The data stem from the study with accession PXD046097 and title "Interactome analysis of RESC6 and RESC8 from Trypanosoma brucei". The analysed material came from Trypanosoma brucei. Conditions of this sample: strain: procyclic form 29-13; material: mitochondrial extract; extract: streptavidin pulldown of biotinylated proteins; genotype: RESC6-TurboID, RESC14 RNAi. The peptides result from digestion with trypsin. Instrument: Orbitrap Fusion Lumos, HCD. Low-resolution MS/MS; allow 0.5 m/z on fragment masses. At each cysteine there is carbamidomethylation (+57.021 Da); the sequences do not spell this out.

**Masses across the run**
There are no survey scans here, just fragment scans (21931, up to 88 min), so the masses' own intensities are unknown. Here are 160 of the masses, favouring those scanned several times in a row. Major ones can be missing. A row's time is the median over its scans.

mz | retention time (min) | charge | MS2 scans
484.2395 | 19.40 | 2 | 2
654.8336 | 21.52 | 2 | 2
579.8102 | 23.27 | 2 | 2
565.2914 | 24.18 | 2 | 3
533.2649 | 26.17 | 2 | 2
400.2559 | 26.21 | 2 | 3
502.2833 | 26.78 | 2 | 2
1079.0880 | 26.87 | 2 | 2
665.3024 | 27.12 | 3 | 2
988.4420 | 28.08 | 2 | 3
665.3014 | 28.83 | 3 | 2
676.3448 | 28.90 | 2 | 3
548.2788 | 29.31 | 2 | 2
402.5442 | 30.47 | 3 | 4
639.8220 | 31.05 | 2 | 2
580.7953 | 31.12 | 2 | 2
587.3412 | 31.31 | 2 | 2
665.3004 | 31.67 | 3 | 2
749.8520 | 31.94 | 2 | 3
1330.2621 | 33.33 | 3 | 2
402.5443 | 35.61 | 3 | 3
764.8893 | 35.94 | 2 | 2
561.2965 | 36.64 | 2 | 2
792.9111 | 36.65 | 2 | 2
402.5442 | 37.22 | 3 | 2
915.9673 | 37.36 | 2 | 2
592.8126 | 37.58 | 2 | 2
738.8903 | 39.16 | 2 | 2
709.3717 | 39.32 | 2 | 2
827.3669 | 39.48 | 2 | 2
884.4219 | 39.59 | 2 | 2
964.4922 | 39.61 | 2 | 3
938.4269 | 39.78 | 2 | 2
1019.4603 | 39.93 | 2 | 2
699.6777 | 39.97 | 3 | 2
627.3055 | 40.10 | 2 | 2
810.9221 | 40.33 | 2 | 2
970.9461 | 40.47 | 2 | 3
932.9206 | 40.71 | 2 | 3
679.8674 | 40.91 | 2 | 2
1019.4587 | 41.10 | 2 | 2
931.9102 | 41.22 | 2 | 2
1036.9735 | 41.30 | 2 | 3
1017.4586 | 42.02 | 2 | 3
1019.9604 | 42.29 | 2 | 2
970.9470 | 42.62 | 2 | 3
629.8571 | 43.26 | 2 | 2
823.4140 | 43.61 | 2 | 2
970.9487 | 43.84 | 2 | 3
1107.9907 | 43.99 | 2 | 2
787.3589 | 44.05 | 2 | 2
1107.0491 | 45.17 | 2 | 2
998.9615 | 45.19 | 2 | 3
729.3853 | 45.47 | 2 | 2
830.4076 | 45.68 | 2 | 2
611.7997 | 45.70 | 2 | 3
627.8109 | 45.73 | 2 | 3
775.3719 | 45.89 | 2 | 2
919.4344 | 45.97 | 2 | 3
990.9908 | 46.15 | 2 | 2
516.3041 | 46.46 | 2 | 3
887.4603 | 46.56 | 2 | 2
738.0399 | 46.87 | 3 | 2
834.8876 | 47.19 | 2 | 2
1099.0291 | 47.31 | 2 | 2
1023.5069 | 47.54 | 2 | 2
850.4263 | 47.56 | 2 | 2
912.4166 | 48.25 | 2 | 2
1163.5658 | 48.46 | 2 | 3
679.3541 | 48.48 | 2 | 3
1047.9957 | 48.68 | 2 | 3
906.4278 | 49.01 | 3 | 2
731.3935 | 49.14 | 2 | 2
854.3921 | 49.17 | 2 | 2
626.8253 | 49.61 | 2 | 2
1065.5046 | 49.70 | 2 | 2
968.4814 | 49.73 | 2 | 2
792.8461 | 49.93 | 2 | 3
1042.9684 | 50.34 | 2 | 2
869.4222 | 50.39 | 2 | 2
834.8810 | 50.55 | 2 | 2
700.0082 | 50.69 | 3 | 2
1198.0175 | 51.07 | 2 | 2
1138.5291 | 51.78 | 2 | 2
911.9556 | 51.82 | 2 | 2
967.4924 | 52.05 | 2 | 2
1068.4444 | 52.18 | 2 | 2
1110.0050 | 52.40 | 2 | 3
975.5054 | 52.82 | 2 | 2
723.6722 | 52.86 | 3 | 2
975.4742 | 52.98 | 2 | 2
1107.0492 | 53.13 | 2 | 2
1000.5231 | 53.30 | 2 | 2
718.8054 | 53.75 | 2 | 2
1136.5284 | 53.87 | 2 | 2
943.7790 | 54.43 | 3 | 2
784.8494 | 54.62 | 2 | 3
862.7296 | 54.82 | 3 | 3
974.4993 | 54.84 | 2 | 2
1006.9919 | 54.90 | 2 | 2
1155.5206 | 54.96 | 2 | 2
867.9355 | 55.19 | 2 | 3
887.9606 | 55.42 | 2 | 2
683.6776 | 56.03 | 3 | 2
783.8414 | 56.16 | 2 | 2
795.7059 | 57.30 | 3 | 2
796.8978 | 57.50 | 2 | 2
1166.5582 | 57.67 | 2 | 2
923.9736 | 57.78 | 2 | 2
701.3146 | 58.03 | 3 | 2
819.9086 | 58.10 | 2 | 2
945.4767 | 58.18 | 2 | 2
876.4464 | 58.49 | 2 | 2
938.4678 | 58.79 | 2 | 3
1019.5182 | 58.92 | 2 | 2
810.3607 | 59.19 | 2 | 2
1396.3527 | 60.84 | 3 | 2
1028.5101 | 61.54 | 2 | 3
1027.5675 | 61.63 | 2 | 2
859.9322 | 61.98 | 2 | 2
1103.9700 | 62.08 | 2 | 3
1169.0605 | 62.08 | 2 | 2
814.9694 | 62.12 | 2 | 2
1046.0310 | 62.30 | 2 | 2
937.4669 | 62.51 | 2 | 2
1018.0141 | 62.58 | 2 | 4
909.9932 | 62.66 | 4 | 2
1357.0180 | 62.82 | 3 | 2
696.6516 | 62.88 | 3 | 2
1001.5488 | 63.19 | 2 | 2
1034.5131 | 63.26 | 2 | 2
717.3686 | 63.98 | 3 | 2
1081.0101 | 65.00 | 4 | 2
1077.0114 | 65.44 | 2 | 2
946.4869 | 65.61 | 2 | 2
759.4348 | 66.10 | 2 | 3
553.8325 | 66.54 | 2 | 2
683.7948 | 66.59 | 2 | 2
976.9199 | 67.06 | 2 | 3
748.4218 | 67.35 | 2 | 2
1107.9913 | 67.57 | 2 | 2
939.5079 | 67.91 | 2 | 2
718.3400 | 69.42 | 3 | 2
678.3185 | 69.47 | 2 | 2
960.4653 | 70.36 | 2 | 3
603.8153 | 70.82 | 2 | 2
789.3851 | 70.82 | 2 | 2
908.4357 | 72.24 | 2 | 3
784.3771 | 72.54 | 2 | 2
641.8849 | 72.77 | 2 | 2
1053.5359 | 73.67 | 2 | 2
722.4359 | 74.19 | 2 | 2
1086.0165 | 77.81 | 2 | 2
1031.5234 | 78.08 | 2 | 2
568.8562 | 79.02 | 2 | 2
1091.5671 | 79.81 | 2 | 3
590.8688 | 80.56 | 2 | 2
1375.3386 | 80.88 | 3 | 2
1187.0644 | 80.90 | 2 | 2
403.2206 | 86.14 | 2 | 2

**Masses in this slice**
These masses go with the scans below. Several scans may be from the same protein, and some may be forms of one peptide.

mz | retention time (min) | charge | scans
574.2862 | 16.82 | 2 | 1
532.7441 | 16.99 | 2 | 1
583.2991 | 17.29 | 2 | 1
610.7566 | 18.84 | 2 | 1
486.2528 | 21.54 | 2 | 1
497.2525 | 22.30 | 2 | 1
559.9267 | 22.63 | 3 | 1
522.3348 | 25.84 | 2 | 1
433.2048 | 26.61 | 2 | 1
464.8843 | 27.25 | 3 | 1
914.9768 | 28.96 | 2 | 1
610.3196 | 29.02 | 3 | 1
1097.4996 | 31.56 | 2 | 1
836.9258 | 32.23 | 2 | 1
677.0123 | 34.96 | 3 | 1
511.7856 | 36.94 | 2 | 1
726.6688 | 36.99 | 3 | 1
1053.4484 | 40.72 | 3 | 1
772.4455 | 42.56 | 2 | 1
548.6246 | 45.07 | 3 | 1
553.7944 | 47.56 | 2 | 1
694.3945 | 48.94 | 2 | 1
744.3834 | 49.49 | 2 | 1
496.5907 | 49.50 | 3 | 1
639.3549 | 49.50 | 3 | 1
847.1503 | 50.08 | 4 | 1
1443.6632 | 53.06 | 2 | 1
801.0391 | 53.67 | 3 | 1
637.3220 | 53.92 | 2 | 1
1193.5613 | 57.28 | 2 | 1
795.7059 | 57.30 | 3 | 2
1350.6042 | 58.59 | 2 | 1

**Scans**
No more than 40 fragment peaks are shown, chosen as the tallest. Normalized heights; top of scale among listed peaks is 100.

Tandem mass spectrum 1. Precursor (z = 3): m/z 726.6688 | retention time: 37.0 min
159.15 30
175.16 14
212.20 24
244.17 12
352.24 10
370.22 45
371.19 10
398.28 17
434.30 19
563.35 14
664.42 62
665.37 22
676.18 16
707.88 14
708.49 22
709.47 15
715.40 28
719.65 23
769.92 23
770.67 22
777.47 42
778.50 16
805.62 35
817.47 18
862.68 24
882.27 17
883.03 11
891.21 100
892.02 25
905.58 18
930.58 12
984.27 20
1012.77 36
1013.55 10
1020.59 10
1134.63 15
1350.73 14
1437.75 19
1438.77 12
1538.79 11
Proposed sequence: GPGWGNATSSENDKITEMQR
ID confidence: 99%
From: Uncharacterized protein (Tb10.26.0630, Q389K6)
Peaks accounted for:
159.15	Imm-W
175.16	y1
212.20	b3
370.22	a4
398.28	b4
434.30	y3
563.35	y4
664.42	y5
665.37	y5 M+1
676.18	y11^2+
707.88	y19^3+
719.65	y12^2+
769.92	y13^2+
777.47	y6
778.50	y6 M+1
805.62	y14^2+
862.68	y15^2+
891.21	y16^2+
905.58	y7
984.27	y17^2+
1012.77	y18^2+
1020.59	y8
1134.63	y9
1350.73	y11
1437.75	y12
1438.77	y12 M+1
1538.79	y13

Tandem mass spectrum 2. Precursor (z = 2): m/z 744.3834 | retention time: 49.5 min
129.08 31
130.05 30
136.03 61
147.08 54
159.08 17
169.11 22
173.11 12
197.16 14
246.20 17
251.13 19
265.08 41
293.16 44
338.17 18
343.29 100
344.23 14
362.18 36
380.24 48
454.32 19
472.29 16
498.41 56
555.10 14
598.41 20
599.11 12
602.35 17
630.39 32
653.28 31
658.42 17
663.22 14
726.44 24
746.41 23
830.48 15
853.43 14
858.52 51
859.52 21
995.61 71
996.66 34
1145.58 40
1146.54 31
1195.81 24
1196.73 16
Proposed sequence: YESIHLSWEPVK
ID confidence: 99%
From: Uncharacterized protein (Tb10.26.0630, Q389K6)
Peaks accounted for:
129.08	y1-18
147.08	y1
159.08	Imm-W
246.20	y2
265.08	a2
293.16	b2
343.29	y3
362.18	b3-18
380.24	b3
454.32	y4-18
472.29	y4
498.41	y8^2+
555.10	y9^2+
598.41	y10^2+
602.35	a5
630.39	b5
658.42	y5
663.22	y11^2+
830.48	b7
858.52	y7
859.52	y7 M+1
995.61	y8
996.66	y8 M+1
1145.58	b9
1146.54	b9 M+1
1195.81	y10
1196.73	y10 M+1

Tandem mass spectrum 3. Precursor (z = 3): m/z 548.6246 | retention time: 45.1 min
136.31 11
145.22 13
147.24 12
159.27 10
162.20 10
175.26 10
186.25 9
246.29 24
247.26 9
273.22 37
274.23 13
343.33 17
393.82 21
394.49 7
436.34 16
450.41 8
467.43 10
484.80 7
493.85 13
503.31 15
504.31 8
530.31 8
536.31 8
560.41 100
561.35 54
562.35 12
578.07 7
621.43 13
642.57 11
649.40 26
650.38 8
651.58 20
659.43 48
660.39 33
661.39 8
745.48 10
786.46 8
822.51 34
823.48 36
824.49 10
Compared with scan 2, this peptide measures about 156.10 Da heavier. Recurring here: that scan's y1, y2 and y3. Shifted by that mass: scan 2's b3 to 536.31 (b4 here), b5 to 786.46 (b6 here).
Proposed sequence: RYESIHLSWEPVK
ID confidence: 99%
From: Uncharacterized protein (Tb10.26.0630, Q389K6)
Peaks accounted for:
136.31	Imm-Y
147.24	y1
159.27	Imm-W
246.29	y2
343.33	y3
393.82	b6^2+
450.41	b7^2+
484.80	b8-18^2+
493.85	b8^2+
536.31	b4
578.07	b9-18^2+
621.43	a5
642.57	b10-18^2+
649.40	b5
650.38	b5 M+1
651.58	b10^2+
745.48	y6
786.46	b6

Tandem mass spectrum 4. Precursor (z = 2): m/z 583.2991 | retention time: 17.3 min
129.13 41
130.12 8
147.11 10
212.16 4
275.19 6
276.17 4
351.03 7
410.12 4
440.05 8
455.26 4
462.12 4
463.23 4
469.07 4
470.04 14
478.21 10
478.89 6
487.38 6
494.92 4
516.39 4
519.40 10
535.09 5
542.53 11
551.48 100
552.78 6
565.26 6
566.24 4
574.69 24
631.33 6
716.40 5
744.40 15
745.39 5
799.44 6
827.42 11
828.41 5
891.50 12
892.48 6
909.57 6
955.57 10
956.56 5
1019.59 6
Proposed sequence: REEESLM[Oxidation]KK
ID confidence: 75%
From: Uncharacterized protein (Tb10.26.0630, Q389K6), if the peptide is right
Peaks accounted for:
129.13	a1
147.11	y1
275.19	y2
631.33	b5
716.40	a6
744.40	b6
745.39	b6 M+1
891.50	b7
892.48	b7 M+1
1019.59	b8

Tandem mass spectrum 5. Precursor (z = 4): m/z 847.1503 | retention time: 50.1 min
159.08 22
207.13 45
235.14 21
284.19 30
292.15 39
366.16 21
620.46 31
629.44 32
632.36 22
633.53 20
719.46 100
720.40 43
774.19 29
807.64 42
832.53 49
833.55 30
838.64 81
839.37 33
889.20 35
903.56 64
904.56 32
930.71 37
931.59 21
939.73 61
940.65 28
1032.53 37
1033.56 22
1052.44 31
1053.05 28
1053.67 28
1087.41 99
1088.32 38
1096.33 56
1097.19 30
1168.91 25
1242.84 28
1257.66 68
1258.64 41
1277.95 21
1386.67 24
Proposed sequence: SFGIAGGKPFDGDNHIYTPESYEALSNAYHK
ID confidence: 90%
From: Uncharacterized protein (Tb10.26.0630, Q389K6)
Peaks accounted for:
207.13	a2
235.14	b2
284.19	y2
292.15	b3
629.44	y16^3+
632.36	y5
719.46	y6
720.40	y6 M+1
807.64	b16^2+
832.53	y7
833.55	y7 M+1
889.20	b17^2+
903.56	y8
904.56	y8 M+1
930.71	b18-18^2+
939.73	b18^2+
1032.53	y9
1033.56	y9 M+1
1052.44	b20^2+
1096.33	b21^2+
1168.91	b22-18^2+ or b22-17^2+
1277.95	b24^2+

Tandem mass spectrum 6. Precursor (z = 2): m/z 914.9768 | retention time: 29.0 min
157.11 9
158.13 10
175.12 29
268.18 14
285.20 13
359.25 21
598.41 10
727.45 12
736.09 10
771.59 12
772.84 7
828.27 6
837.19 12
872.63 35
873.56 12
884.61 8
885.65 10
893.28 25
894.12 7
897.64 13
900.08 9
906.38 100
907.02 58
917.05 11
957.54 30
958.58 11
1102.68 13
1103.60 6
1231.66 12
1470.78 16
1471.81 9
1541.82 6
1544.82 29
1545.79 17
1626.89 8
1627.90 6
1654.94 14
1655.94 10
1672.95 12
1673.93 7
Proposed sequence: RKPSEETEPSVTEAIR
ID confidence: 99%
From: Uncharacterized protein (Tb10.26.0630, Q389K6)
Peaks accounted for:
157.11	y1-18
158.13	y1-17
175.12	y1
268.18	b2-17
285.20	b2
359.25	y3
598.41	b5
727.45	b6
736.09	b13^2+
771.59	b14^2+
772.84	y14^2+
837.19	y15^2+
872.63	y8
873.56	y8 M+1
906.38	prec-18^2+
957.54	b8
958.58	b8 M+1
1102.68	y10
1103.60	y10 M+1
1231.66	y11
1470.78	b13
1471.81	b13 M+1
1541.82	b14
1544.82	y14
1545.79	y14 M+1
1626.89	a15
1654.94	b15
1655.94	b15 M+1
1672.95	y15
1673.93	y15 M+1

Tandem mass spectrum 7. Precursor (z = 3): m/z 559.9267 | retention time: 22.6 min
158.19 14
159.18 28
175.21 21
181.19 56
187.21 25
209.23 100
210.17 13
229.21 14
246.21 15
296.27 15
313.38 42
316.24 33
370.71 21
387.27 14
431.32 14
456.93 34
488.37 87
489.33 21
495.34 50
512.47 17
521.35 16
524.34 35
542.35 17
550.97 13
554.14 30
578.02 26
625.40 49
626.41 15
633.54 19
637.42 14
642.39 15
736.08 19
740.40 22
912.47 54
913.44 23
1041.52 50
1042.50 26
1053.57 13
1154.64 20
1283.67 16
Proposed sequence: HASVEIEGDDHGANAR
ID confidence: 99%
From: Uncharacterized protein (Tb10.26.0630, Q389K6)
Peaks accounted for:
158.19	y1-17
175.21	y1
181.19	a2
209.23	b2
229.21	y2-17
246.21	y2
296.27	b3
313.38	y6^2+
370.71	y7^2+
431.32	y4
456.93	y9^2+
488.37	y5
489.33	y5 M+1
512.47	y10-18^2+
521.35	y10^2+
524.34	b5
554.14	prec-18^3+
578.02	y11^2+
625.40	y6
626.41	y6 M+1
633.54	y12-18^2+
637.42	b6
642.39	y12^2+
740.40	y7
912.47	y9
913.44	y9 M+1
1041.52	y10
1042.50	y10 M+1
1053.57	b10
1154.64	y11
1283.67	y12

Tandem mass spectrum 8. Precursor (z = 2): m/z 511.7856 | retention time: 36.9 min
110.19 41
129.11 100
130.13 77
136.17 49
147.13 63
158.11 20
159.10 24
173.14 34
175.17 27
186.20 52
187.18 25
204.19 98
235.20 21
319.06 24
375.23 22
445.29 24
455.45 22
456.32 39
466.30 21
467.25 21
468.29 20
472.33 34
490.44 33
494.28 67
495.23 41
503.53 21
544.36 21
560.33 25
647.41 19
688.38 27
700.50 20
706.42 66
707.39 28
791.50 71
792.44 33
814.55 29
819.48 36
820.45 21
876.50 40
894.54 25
Proposed sequence: SIRDFSLGK
ID confidence: 99%
From: Uncharacterized protein (Tb10.26.0630, Q389K6)
Peaks accounted for:
129.11	y1-18
147.13	y1
173.14	a2
186.20	y2-18
204.19	y2
472.33	b4
688.38	b6-18
706.42	b6
707.39	b6 M+1
819.48	b7
820.45	b7 M+1
876.50	b8

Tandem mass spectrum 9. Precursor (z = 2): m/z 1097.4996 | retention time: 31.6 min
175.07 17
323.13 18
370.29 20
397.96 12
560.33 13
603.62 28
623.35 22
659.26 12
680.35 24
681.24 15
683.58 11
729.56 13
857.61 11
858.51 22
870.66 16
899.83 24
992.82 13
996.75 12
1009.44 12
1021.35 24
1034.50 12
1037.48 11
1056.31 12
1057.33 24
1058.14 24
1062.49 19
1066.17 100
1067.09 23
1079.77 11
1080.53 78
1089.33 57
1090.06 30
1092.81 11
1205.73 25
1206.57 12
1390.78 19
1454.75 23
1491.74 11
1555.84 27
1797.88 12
Compared with scan 1, this peptide measures about 16.00 Da heavier. Shared peaks include that scan's b4 and y1. Shifted by that mass, divided by the ion's charge: that scan's y5 to 680.35, y15^2+ to 870.66.
Proposed sequence: GPGWGNATSSENDKITEM[Oxidation]QR
ID confidence: 90%
From: Uncharacterized protein (Tb10.26.0630, Q389K6)
Peaks accounted for:
175.07	y1
370.29	a4
397.96	b4
623.35	b7-17
680.35	y5
870.66	y15^2+
1089.33	prec-17^2+

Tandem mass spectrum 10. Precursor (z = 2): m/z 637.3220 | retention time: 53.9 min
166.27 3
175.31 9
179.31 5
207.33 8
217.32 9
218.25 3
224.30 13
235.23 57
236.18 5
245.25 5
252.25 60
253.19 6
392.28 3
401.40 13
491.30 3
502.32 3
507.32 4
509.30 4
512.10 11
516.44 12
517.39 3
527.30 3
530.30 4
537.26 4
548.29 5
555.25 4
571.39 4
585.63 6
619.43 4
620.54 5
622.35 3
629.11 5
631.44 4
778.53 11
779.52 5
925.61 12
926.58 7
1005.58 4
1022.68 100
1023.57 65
Proposed sequence: NHPFFDDLLR
ID confidence: 99%
From: Uncharacterized protein (Tb10.26.0630, Q389K6)
Peaks accounted for:
175.31	y1
224.30	a2
235.23	b2-17
252.25	b2
401.40	y3
512.10	y8^2+
516.44	y4
517.39	y4 M+1
631.44	y5
778.53	y6
779.52	y6 M+1
925.61	y7
926.58	y7 M+1
1005.58	y8-17
1022.68	y8
1023.57	y8 M+1

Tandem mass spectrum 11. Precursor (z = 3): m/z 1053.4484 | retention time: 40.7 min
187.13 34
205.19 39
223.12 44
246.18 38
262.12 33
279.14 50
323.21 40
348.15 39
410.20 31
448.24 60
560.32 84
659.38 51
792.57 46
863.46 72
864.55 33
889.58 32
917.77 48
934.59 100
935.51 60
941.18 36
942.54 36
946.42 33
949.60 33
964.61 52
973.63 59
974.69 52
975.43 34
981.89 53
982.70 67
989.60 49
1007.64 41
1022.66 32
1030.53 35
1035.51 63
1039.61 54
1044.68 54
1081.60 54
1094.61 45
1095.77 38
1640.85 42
Proposed sequence: DADESHLKDNGYEEDDDEFAASSAVSVDK
ID confidence: 90%
From: Uncharacterized protein (Tb10.26.0630, Q389K6)
Peaks accounted for:
187.13	b2
262.12	y2
448.24	y4
792.57	y8
863.46	y9
864.55	y9 M+1
917.77	b16^2+
934.59	y10
935.51	y10 M+1
1030.53	b18-18^2+
1039.61	b18^2+
1081.60	y11

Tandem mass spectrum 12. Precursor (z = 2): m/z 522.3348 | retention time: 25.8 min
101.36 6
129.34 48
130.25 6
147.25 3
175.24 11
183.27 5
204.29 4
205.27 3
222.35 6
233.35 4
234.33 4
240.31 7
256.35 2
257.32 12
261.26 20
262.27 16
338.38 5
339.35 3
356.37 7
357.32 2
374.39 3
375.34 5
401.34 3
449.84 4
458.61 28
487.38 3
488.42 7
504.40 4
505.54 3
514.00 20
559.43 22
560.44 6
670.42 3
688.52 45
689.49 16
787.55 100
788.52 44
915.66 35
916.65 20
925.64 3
Proposed sequence: KKVEASLLR
ID confidence: 99%
From: Uncharacterized protein (Tb10.26.0630, Q389K6)
Peaks accounted for:
175.24	y1
240.31	b2-17
257.32	b2
338.38	b3-18
356.37	b3
357.32	b3 M+1
401.34	y3
458.61	y8^2+
488.42	y4
559.43	y5
560.44	y5 M+1
670.42	y6-18
688.52	y6
689.49	y6 M+1
787.55	y7
788.52	y7 M+1
915.66	y8
916.65	y8 M+1

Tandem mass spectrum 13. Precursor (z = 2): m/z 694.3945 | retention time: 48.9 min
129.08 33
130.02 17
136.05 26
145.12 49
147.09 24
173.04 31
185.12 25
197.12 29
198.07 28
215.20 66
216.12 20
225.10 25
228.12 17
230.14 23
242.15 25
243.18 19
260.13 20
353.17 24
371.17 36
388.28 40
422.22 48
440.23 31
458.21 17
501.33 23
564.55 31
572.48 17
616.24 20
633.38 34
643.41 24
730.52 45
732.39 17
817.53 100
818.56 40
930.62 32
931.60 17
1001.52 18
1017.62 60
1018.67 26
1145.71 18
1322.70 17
Proposed sequence: EIQSLSSAAIQLK
ID confidence: 99%
From: Uncharacterized protein (Tb10.26.0630, Q389K6)
Peaks accounted for:
129.08	y1-18
147.09	y1
215.20	a2
225.10	b2-18
242.15	y2-18
260.13	y2
353.17	b3-18
371.17	b3
388.28	y3
440.23	b4-18
458.21	b4
501.33	y4
572.48	y5
643.41	y6
730.52	y7
817.53	y8
818.56	y8 M+1
930.62	y9
931.60	y9 M+1
1017.62	y10
1018.67	y10 M+1
1145.71	y11

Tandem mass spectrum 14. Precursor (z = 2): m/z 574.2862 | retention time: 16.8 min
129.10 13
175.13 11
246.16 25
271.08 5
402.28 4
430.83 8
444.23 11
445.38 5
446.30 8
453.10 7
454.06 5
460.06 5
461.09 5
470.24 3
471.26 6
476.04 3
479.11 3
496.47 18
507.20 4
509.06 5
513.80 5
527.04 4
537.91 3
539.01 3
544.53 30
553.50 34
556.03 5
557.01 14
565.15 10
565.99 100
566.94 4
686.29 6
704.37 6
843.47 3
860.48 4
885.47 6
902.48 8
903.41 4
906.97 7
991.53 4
Proposed sequence: MRREEAEAR
ID confidence: 99%
From: Uncharacterized protein (Tb10.26.0630, Q389K6)
Peaks accounted for:
175.13	y1
246.16	y2
271.08	b2-17
430.83	y7^2+
444.23	b3
446.30	y4
565.15	prec-18^2+
686.29	y6-18
704.37	y6
843.47	y7-17
860.48	y7
885.47	b7-17
902.48	b7
903.41	b7 M+1

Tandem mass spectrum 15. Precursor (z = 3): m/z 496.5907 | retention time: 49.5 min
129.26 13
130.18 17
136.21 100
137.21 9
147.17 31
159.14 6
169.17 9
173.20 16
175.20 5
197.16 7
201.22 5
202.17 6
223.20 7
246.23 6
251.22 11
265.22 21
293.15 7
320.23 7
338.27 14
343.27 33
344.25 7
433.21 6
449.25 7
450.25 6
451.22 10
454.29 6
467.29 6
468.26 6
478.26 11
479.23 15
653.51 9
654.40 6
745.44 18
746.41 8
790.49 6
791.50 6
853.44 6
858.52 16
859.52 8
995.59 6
Same neutral mass as scan 2, at another charge and at about the same time. Shared peaks include that scan's b2, y1, y2, y3, y7 and y8.
Proposed sequence: YESIHLSWEPVK
ID confidence: 99%
From: Uncharacterized protein (Tb10.26.0630, Q389K6)
Peaks accounted for:
130.18	y1-17
136.21	Imm-Y
147.17	y1
159.14	Imm-W
246.23	y2
265.22	a2
293.15	b2
343.27	y3
454.29	y4-18
745.44	y6
746.41	y6 M+1
858.52	y7
859.52	y7 M+1
995.59	y8

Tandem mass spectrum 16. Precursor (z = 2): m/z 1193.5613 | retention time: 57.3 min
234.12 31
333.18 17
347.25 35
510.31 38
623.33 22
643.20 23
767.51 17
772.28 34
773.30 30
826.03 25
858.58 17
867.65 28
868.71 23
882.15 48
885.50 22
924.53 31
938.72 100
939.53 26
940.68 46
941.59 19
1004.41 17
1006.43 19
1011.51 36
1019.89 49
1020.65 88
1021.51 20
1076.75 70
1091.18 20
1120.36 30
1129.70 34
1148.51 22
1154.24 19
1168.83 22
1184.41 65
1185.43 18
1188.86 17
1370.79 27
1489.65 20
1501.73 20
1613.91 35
Proposed sequence: FGWDHEIMSDRDCLLYLSK picked at isotope +1
ID confidence: 99%
From: Uncharacterized protein (Tb10.26.0630, Q389K6)
Peaks accounted for:
234.12	y2
347.25	y3
510.31	y4
623.33	y5
643.20	b5
772.28	b6
882.15	b14^2+
885.50	b7
938.72	b15^2+
940.68	y15^2+
1011.51	y8
1019.89	b16^2+
1076.75	b17^2+
1091.18	y17^2+
1184.41	prec-18^2+
1489.65	b12
1613.91	y13

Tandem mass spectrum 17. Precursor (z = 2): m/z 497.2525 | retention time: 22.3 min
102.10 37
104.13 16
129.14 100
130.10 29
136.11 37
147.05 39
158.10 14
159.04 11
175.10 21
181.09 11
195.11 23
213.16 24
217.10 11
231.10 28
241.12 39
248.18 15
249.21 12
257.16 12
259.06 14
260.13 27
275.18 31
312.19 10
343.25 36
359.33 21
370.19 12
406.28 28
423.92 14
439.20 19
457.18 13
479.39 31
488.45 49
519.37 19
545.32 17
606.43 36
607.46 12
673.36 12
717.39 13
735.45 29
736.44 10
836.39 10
Proposed sequence: EEESLMKK
ID confidence: 99%
From: Uncharacterized protein (Tb10.26.0630, Q389K6)
Peaks accounted for:
102.10	a1
104.13	Imm-M
129.14	y1-18
147.05	y1
231.10	a2
241.12	b2-18
257.16	y2-18
259.06	b2
260.13	y4^2+
275.18	y2
370.19	b3-18
406.28	y3
457.18	b4-18
488.45	prec-18^2+
519.37	y4
606.43	y5
607.46	y5 M+1
717.39	y6-18
735.45	y6
736.44	y6 M+1

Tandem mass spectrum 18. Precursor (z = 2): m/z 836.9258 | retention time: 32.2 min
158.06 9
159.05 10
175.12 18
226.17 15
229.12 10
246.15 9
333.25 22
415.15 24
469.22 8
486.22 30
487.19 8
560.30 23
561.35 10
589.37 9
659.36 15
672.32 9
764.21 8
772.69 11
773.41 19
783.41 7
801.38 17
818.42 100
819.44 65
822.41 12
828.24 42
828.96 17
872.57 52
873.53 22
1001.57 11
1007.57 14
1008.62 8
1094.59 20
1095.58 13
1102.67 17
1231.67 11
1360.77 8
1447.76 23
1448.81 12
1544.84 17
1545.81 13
Against scan 6, this peptide measures about 156.10 Da lighter. Shared peaks include scan 6's y1, y8, y10, y11 and y14. Shifted by that mass: that scan's b8 to 801.38 (b7 here).
Proposed sequence: KPSEETEPSVTEAIR
ID confidence: 98%
From: Uncharacterized protein (Tb10.26.0630, Q389K6)
Peaks accounted for:
158.06	y1-17
175.12	y1
226.17	b2
589.37	y5
672.32	b6
764.21	y14-18^2+
783.41	b7-18
801.38	b7
828.24	prec-18^2+
872.57	y8
873.53	y8 M+1
1001.57	y9
1102.67	y10
1231.67	y11
1360.77	y12
1447.76	y13
1448.81	y13 M+1
1544.84	y14
1545.81	y14 M+1

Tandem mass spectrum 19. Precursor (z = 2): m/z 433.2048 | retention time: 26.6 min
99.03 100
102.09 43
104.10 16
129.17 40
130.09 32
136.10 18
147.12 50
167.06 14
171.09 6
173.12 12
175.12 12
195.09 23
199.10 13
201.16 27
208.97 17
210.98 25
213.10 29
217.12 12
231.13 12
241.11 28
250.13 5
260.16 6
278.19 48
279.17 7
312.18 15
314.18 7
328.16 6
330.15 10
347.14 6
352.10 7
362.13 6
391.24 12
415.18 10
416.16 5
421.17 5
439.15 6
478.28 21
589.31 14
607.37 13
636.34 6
Against scan 17, this peptide measures about 128.10 Da lighter. The peaks in common include scan 17's y1. Shifted by that mass: scan 17's y3 to 278.19 (y2 here), y4 to 391.24 (y3 here), y5 to 478.28 (y4 here), y6 to 607.37 (y5 here).
Proposed sequence: EEESLMK
ID confidence: 99%
From: Uncharacterized protein (Tb10.26.0630, Q389K6)
Peaks accounted for:
102.09	a1
104.10	Imm-M
129.17	y1-18
147.12	y1
231.13	a2
241.11	b2-18
260.16	y2-18
278.19	y2
391.24	y3
478.28	y4
589.31	y5-18
607.37	y5

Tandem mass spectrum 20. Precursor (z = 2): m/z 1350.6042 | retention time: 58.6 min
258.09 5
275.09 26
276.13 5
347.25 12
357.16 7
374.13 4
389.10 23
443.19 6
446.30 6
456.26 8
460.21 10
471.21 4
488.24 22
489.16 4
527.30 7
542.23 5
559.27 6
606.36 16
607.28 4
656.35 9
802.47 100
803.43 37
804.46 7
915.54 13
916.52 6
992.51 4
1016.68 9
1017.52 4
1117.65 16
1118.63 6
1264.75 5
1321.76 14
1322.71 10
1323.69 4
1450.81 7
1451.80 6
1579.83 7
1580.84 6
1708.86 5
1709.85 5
Proposed sequence: NCNVAGDNFEEEGFTTLPVCVAEK
ID confidence: 99%
From: Uncharacterized protein (Tb10.26.0630, Q389K6)
Peaks accounted for:
258.09	b2-17
275.09	b2
347.25	y3
389.10	b3
446.30	y4
460.21	a4
471.21	b4-17
488.24	b4
489.16	b4 M+1
542.23	b5-17
559.27	b5
606.36	y5
607.28	y5 M+1
802.47	y7
803.43	y7 M+1
915.54	y8
916.52	y8 M+1
992.51	b9
1016.68	y9
1017.52	y9 M+1
1117.65	y10
1118.63	y10 M+1
1264.75	y11
1321.76	y12
1322.71	y12 M+1
1450.81	y13
1451.80	y13 M+1
1579.83	y14
1580.84	y14 M+1
1708.86	y15
1709.85	y15 M+1

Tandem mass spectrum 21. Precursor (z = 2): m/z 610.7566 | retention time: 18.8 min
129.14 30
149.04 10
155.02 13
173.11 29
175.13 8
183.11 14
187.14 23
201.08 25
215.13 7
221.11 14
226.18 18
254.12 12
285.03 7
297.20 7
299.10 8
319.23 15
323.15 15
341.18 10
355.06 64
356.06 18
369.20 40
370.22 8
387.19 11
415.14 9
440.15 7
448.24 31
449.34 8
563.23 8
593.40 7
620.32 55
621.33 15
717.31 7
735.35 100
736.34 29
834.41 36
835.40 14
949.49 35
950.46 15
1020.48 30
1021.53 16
Proposed sequence: EAADVDGDEGSR
ID confidence: 99%
From: Uncharacterized protein (Tb10.26.0630, Q389K6)
Peaks accounted for:
173.11	a2
175.13	y1
183.11	b2-18
201.08	b2
254.12	b3-18
319.23	y3
369.20	b4-18
387.19	b4
448.24	y4
449.34	y4 M+1
563.23	y5
620.32	y6
621.33	y6 M+1
717.31	y7-18
735.35	y7
736.34	y7 M+1
834.41	y8
835.40	y8 M+1
949.49	y9
950.46	y9 M+1
1020.48	y10
1021.53	y10 M+1

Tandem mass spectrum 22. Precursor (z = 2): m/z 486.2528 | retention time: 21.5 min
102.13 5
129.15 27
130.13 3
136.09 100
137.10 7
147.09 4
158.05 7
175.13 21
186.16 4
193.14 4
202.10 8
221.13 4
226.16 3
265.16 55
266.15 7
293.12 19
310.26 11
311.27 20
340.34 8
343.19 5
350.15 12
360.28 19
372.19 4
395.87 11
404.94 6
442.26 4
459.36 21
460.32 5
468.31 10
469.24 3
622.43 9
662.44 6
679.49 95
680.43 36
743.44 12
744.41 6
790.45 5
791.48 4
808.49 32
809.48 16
Proposed sequence: YEGYVGKR
ID confidence: 99%
From: Uncharacterized protein (Tb10.26.0630, Q389K6)
Peaks accounted for:
158.05	y1-17
175.13	y1
265.16	a2
293.12	b2
340.34	y6^2+
343.19	y3-17
350.15	b3
360.28	y3
395.87	y7-18^2+
404.94	y7^2+
442.26	y4-17
459.36	y4
460.32	y4 M+1
622.43	y5
662.44	y6-17
679.49	y6
680.43	y6 M+1
790.45	y7-18
808.49	y7
809.48	y7 M+1

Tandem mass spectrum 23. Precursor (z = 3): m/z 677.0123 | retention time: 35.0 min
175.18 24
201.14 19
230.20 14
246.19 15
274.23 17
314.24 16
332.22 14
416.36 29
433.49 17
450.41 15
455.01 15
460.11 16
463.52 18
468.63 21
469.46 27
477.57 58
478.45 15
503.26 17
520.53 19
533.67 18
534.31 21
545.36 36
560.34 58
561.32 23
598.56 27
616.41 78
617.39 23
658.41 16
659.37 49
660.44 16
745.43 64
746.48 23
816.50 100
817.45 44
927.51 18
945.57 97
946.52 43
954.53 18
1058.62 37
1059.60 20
Proposed sequence: QKKEEQEALEAEAELQR
ID confidence: 99%
From: Uncharacterized protein (Tb10.26.0630, Q389K6)
Peaks accounted for:
175.18	y1
416.36	y3
545.36	y4
598.56	b10-18^2+
616.41	y5
617.39	y5 M+1
745.43	y6
746.48	y6 M+1
816.50	y7
817.45	y7 M+1
945.57	y8
946.52	y8 M+1
954.53	b8-17
1058.62	y9
1059.60	y9 M+1

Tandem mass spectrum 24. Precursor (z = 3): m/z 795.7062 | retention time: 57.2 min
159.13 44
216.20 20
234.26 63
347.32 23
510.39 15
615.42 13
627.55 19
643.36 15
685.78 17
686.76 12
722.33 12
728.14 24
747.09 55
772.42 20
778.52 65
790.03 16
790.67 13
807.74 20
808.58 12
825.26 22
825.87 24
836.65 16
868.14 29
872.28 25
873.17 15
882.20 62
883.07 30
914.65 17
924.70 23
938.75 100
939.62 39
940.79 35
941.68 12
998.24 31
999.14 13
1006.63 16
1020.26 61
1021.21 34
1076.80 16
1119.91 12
Proposed sequence: FGWDHEIMSDRDCLLYLSK
ID confidence: 99%
From: Uncharacterized protein (Tb10.26.0630, Q389K6)
Peaks accounted for:
159.13	Imm-W
216.20	y2-18
234.26	y2
347.32	y3
510.39	y4
615.42	a5
627.55	y15^3+
643.36	b5
685.78	y11^2+
728.14	y17^3+
747.09	y18^3+ or b18^3+
772.42	b6
790.03	prec-18^3+
807.74	y13^2+
825.26	b13^2+
872.28	y14^2+
882.20	b14^2+
938.75	b15^2+
998.24	y16^2+
1020.26	b16^2+
1076.80	b17^2+
1119.91	y18^2+ or b18^2+

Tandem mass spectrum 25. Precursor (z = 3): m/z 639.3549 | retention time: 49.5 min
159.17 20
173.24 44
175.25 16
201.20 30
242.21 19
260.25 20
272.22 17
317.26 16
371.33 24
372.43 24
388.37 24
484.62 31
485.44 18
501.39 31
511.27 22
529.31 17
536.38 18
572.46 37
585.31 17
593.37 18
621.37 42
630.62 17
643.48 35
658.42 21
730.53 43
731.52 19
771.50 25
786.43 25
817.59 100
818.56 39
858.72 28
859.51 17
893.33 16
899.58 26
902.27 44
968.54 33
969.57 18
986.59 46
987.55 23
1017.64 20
Compared with scan 13, the neutral mass is about 528.27 Da heavier. Shared peaks include that scan's y2, y3, y4, y5, y6, y7, y8 and y10. Shifted by that mass: scan 13's b3 to 899.58 (b8 here), b4 to 986.59 (b9 here).
Proposed sequence: LSDGREIQSLSSAAIQLK
ID confidence: 99%
From: Uncharacterized protein (Tb10.26.0630, Q389K6)
Peaks accounted for:
173.24	a2
201.20	b2
242.21	y2-18 or y4-18^2+
260.25	y2
371.33	y3-17
388.37	y3
501.39	y4
511.27	b5-18
529.31	b5
572.46	y5
643.48	y6
658.42	b6
730.53	y7
731.52	y7 M+1
771.50	b7
817.59	y8
818.56	y8 M+1
858.72	y16^2+
899.58	b8
902.27	y17^2+
968.54	b9-18
969.57	b9-18 M+1
986.59	b9
987.55	b9 M+1
1017.64	y10

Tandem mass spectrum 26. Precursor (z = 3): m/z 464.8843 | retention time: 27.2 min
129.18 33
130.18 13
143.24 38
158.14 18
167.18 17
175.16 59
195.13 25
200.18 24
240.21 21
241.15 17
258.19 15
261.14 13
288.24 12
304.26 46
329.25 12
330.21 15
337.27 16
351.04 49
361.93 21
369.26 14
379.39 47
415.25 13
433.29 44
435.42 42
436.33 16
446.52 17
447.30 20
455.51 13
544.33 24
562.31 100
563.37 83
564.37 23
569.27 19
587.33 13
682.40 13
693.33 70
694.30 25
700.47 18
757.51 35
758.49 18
Proposed sequence: EKEEALMEEER
ID confidence: 99%
From: Uncharacterized protein (Tb10.26.0630, Q389K6)
Peaks accounted for:
158.14	y1-17
175.16	y1
240.21	b2-18
258.19	b2
304.26	y2
351.04	b6^2+
369.26	b3-18
415.25	y3-18
433.29	y3
544.33	y4-18
562.31	y4
569.27	b5-18
587.33	b5
682.40	b6-18
693.33	y5
694.30	y5 M+1
700.47	b6

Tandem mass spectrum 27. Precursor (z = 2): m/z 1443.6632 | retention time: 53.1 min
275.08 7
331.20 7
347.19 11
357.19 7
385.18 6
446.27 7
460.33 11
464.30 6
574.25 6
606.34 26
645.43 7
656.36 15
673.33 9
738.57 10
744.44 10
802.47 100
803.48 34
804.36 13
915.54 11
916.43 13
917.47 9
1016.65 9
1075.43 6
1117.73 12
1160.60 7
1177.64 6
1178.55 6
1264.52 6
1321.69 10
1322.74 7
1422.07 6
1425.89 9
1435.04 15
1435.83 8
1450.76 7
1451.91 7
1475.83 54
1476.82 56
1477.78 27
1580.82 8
Proposed sequence: GKNCNVAGDNFEEEGFTTLPVCVAEK picked at isotope +1
ID confidence: 98%
From: Uncharacterized protein (Tb10.26.0630, Q389K6)
Peaks accounted for:
347.19	y3
446.27	y4
460.33	b4
574.25	b5
606.34	y5
645.43	a6
656.36	b6-17
673.33	b6
744.44	b7
802.47	y7
803.48	y7 M+1
915.54	y8
916.43	b9
917.47	b9 M+1
1016.65	y9
1117.73	y10
1160.60	b11-17
1177.64	b11
1321.69	y12
1322.74	y12 M+1
1435.04	prec-17^2+
1450.76	y13
1451.91	y13 M+1

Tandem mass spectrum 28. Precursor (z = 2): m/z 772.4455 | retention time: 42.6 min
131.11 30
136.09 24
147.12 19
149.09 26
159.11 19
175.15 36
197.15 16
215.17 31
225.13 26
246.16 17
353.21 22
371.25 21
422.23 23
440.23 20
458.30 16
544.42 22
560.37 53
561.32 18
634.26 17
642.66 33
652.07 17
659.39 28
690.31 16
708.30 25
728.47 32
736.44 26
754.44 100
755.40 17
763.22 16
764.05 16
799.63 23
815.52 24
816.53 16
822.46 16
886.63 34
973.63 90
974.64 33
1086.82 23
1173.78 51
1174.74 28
Relative to scan 13, the neutral mass is about 156.10 Da heavier. Shared peaks include scan 13's b3 and b4. Moved by the same mass: that scan's y3 to 544.42 (y4 here), y5 to 728.47 (y6 here), y6 to 799.63 (y7 here), y7 to 886.63 (y8 here), y8 to 973.63 (y9 here).
Proposed sequence: EIQSLSSAAIQLKR
ID confidence: 99%
From: Uncharacterized protein (Tb10.26.0630, Q389K6)
Peaks accounted for:
175.15	y1
215.17	a2
225.13	b2-18
353.21	b3-18
371.25	b3
440.23	b4-18
458.30	b4
544.42	y4
642.66	y12-18^2+
708.30	y13^2+
728.47	y6
799.63	y7
886.63	y8
973.63	y9
974.64	y9 M+1
1086.82	y10
1173.78	y11
1174.74	y11 M+1

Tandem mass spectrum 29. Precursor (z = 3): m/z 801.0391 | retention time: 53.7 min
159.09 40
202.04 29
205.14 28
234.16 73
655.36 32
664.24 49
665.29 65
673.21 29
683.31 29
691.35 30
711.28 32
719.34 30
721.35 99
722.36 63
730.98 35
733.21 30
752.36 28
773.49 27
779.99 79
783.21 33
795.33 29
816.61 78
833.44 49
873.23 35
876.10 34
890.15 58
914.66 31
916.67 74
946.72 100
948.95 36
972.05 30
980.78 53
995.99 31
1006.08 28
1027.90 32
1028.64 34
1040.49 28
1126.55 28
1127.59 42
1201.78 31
Relative to scan 24, this peptide measures about 16.00 Da heavier. The peaks in common include scan 24's y2. Shifted by that mass, divided by the ion's charge: scan 24's b13^2+ to 833.44, b14^2+ to 890.15, b15^2+ to 946.72, b16^2+ to 1027.90, y16^2+ to 1006.08.
Proposed sequence: FGWDHEIM[Oxidation]SDRDCLLYLSK
ID confidence: 99%
From: Uncharacterized protein (Tb10.26.0630, Q389K6)
Peaks accounted for:
159.09	Imm-W
205.14	b2
234.16	y2
719.34	y6-17
733.21	y17^3+
752.36	y18^3+ or b18^3+
795.33	prec-18^3+
833.44	b13^2+
890.15	b14^2+
946.72	b15^2+
948.95	y15^2+
1006.08	y16^2+
1027.90	b16^2+
1127.59	y18^2+

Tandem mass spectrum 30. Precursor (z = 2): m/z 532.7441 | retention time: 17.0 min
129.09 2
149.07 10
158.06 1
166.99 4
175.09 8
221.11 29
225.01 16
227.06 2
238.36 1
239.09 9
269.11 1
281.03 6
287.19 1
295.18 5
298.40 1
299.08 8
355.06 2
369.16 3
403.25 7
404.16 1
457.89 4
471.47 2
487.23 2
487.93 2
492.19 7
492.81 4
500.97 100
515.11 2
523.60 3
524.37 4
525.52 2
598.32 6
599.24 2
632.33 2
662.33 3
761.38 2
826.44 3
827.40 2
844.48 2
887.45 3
Proposed sequence: RM[Oxidation]EGGDVER
ID confidence: 95%
From: Uncharacterized protein (Tb10.26.0630, Q389K6)
Peaks accounted for:
129.09	a1
175.09	y1
403.25	y3
404.16	y3 M+1
662.33	b6

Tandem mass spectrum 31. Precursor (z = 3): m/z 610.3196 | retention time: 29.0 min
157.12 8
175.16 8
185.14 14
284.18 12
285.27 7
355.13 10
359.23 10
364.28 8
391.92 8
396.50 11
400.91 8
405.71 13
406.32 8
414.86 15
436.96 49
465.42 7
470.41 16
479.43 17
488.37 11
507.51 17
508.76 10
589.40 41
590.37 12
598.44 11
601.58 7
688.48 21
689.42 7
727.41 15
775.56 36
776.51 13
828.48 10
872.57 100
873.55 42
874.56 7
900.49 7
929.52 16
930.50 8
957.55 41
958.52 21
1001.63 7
Same neutral mass as scan 6, in a different charge state and at about the same time. Shared peaks include scan 6's b5, b6, b8, y1, y3 and y8.
Proposed sequence: RKPSEETEPSVTEAIR
ID confidence: 99%
From: Uncharacterized protein (Tb10.26.0630, Q389K6)
Peaks accounted for:
157.12	y1-18
175.16	y1
359.23	y3
414.86	b7^2+
436.96	y8^2+
470.41	b8-18^2+ or y4-18
479.43	b8^2+
488.37	y4
589.40	y5
590.37	y5 M+1
598.44	b5
688.48	y6
689.42	y6 M+1
727.41	b6
775.56	y7
776.51	y7 M+1
828.48	b7
872.57	y8
873.55	y8 M+1
957.55	b8
958.52	b8 M+1
1001.63	y9

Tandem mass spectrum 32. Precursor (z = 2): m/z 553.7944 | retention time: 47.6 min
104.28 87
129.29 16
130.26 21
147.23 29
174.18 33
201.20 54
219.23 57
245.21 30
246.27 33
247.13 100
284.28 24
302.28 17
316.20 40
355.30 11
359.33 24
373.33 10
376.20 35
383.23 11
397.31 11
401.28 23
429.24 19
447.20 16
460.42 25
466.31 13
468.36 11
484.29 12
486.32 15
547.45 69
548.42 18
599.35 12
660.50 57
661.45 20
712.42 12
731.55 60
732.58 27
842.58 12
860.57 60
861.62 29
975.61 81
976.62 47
Proposed sequence: MDEALSTLVK
ID confidence: 99%
From: Uncharacterized protein (Tb10.26.0630, Q389K6)
Peaks accounted for:
147.23	y1
219.23	a2
246.27	y2
247.13	b2
359.33	y3
376.20	b3
429.24	b4-18
447.20	b4
460.42	y4
547.45	y5
548.42	y5 M+1
660.50	y6
661.45	y6 M+1
731.55	y7
732.58	y7 M+1
842.58	y8-18
860.57	y8
861.62	y8 M+1
975.61	y9
976.62	y9 M+1

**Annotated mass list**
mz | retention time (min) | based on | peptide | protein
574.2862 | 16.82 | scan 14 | MRREEAEAR | Uncharacterized protein (Q389K6)
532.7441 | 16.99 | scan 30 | RM[Oxidation]EGGDVER | Uncharacterized protein (Q389K6)
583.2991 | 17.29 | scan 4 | REEESLM[Oxidation]KK (uncertain) | Uncharacterized protein (Q389K6), if the peptide is right
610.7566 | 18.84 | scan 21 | EAADVDGDEGSR | Uncharacterized protein (Q389K6)
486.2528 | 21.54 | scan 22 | YEGYVGKR | Uncharacterized protein (Q389K6)
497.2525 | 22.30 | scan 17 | EEESLMKK | Uncharacterized protein (Q389K6)
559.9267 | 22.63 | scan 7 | HASVEIEGDDHGANAR | Uncharacterized protein (Q389K6)
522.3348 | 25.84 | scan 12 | KKVEASLLR | Uncharacterized protein (Q389K6)
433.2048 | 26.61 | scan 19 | EEESLMK | Uncharacterized protein (Q389K6)
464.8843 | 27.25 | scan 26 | EKEEALMEEER | Uncharacterized protein (Q389K6)
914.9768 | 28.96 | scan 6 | RKPSEETEPSVTEAIR | Uncharacterized protein (Q389K6)
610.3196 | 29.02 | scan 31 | RKPSEETEPSVTEAIR | Uncharacterized protein (Q389K6)
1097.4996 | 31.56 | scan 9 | GPGWGNATSSENDKITEM[Oxidation]QR | Uncharacterized protein (Q389K6)
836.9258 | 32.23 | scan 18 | KPSEETEPSVTEAIR | Uncharacterized protein (Q389K6)
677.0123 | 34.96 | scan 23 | QKKEEQEALEAEAELQR | Uncharacterized protein (Q389K6)
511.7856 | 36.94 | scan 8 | SIRDFSLGK | Uncharacterized protein (Q389K6)
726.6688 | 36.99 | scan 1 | GPGWGNATSSENDKITEMQR | Uncharacterized protein (Q389K6)
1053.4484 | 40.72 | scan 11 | DADESHLKDNGYEEDDDEFAASSAVSVDK | Uncharacterized protein (Q389K6)
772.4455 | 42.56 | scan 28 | EIQSLSSAAIQLKR | Uncharacterized protein (Q389K6)
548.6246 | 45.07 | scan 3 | RYESIHLSWEPVK | Uncharacterized protein (Q389K6)
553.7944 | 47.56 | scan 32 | MDEALSTLVK | Uncharacterized protein (Q389K6)
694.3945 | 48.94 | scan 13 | EIQSLSSAAIQLK | Uncharacterized protein (Q389K6)
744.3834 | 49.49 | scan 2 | YESIHLSWEPVK | Uncharacterized protein (Q389K6)
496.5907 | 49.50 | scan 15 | YESIHLSWEPVK | Uncharacterized protein (Q389K6)
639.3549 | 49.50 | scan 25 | LSDGREIQSLSSAAIQLK | Uncharacterized protein (Q389K6)
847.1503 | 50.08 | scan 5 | SFGIAGGKPFDGDNHIYTPESYEALSNAYHK | Uncharacterized protein (Q389K6)
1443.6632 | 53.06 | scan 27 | GKNCNVAGDNFEEEGFTTLPVCVAEK picked at isotope +1 | Uncharacterized protein (Q389K6)
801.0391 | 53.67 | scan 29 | FGWDHEIM[Oxidation]SDRDCLLYLSK | Uncharacterized protein (Q389K6)
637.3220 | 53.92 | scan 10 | NHPFFDDLLR | Uncharacterized protein (Q389K6)
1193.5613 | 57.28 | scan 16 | FGWDHEIMSDRDCLLYLSK picked at isotope +1 | Uncharacterized protein (Q389K6)
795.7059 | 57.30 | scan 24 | FGWDHEIMSDRDCLLYLSK | Uncharacterized protein (Q389K6)
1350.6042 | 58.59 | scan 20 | NCNVAGDNFEEEGFTTLPVCVAEK | Uncharacterized protein (Q389K6)

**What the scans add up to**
- Scans 1, 2, 3, 5, 6, 7, 8, 9, 10, 11, 12, 13, 14, 15, 16, 17, 18, 19, 20, 21, 22, 23, 24, 25, 26, 27, 28, 29, 30, 31 and 32: 26 peptides of Uncharacterized protein (Tb10.26.0630, Q389K6). These scans cover residues 240-267, 275-303, 309-318, 410-422, 428-446, 491-506, 540-551, 572-580, 593-632, 673-697, 746-771, 781-799, 811-828, 840-850, 865-873 and 913-929 of its 1386 residues. Scan 4 may belong here too.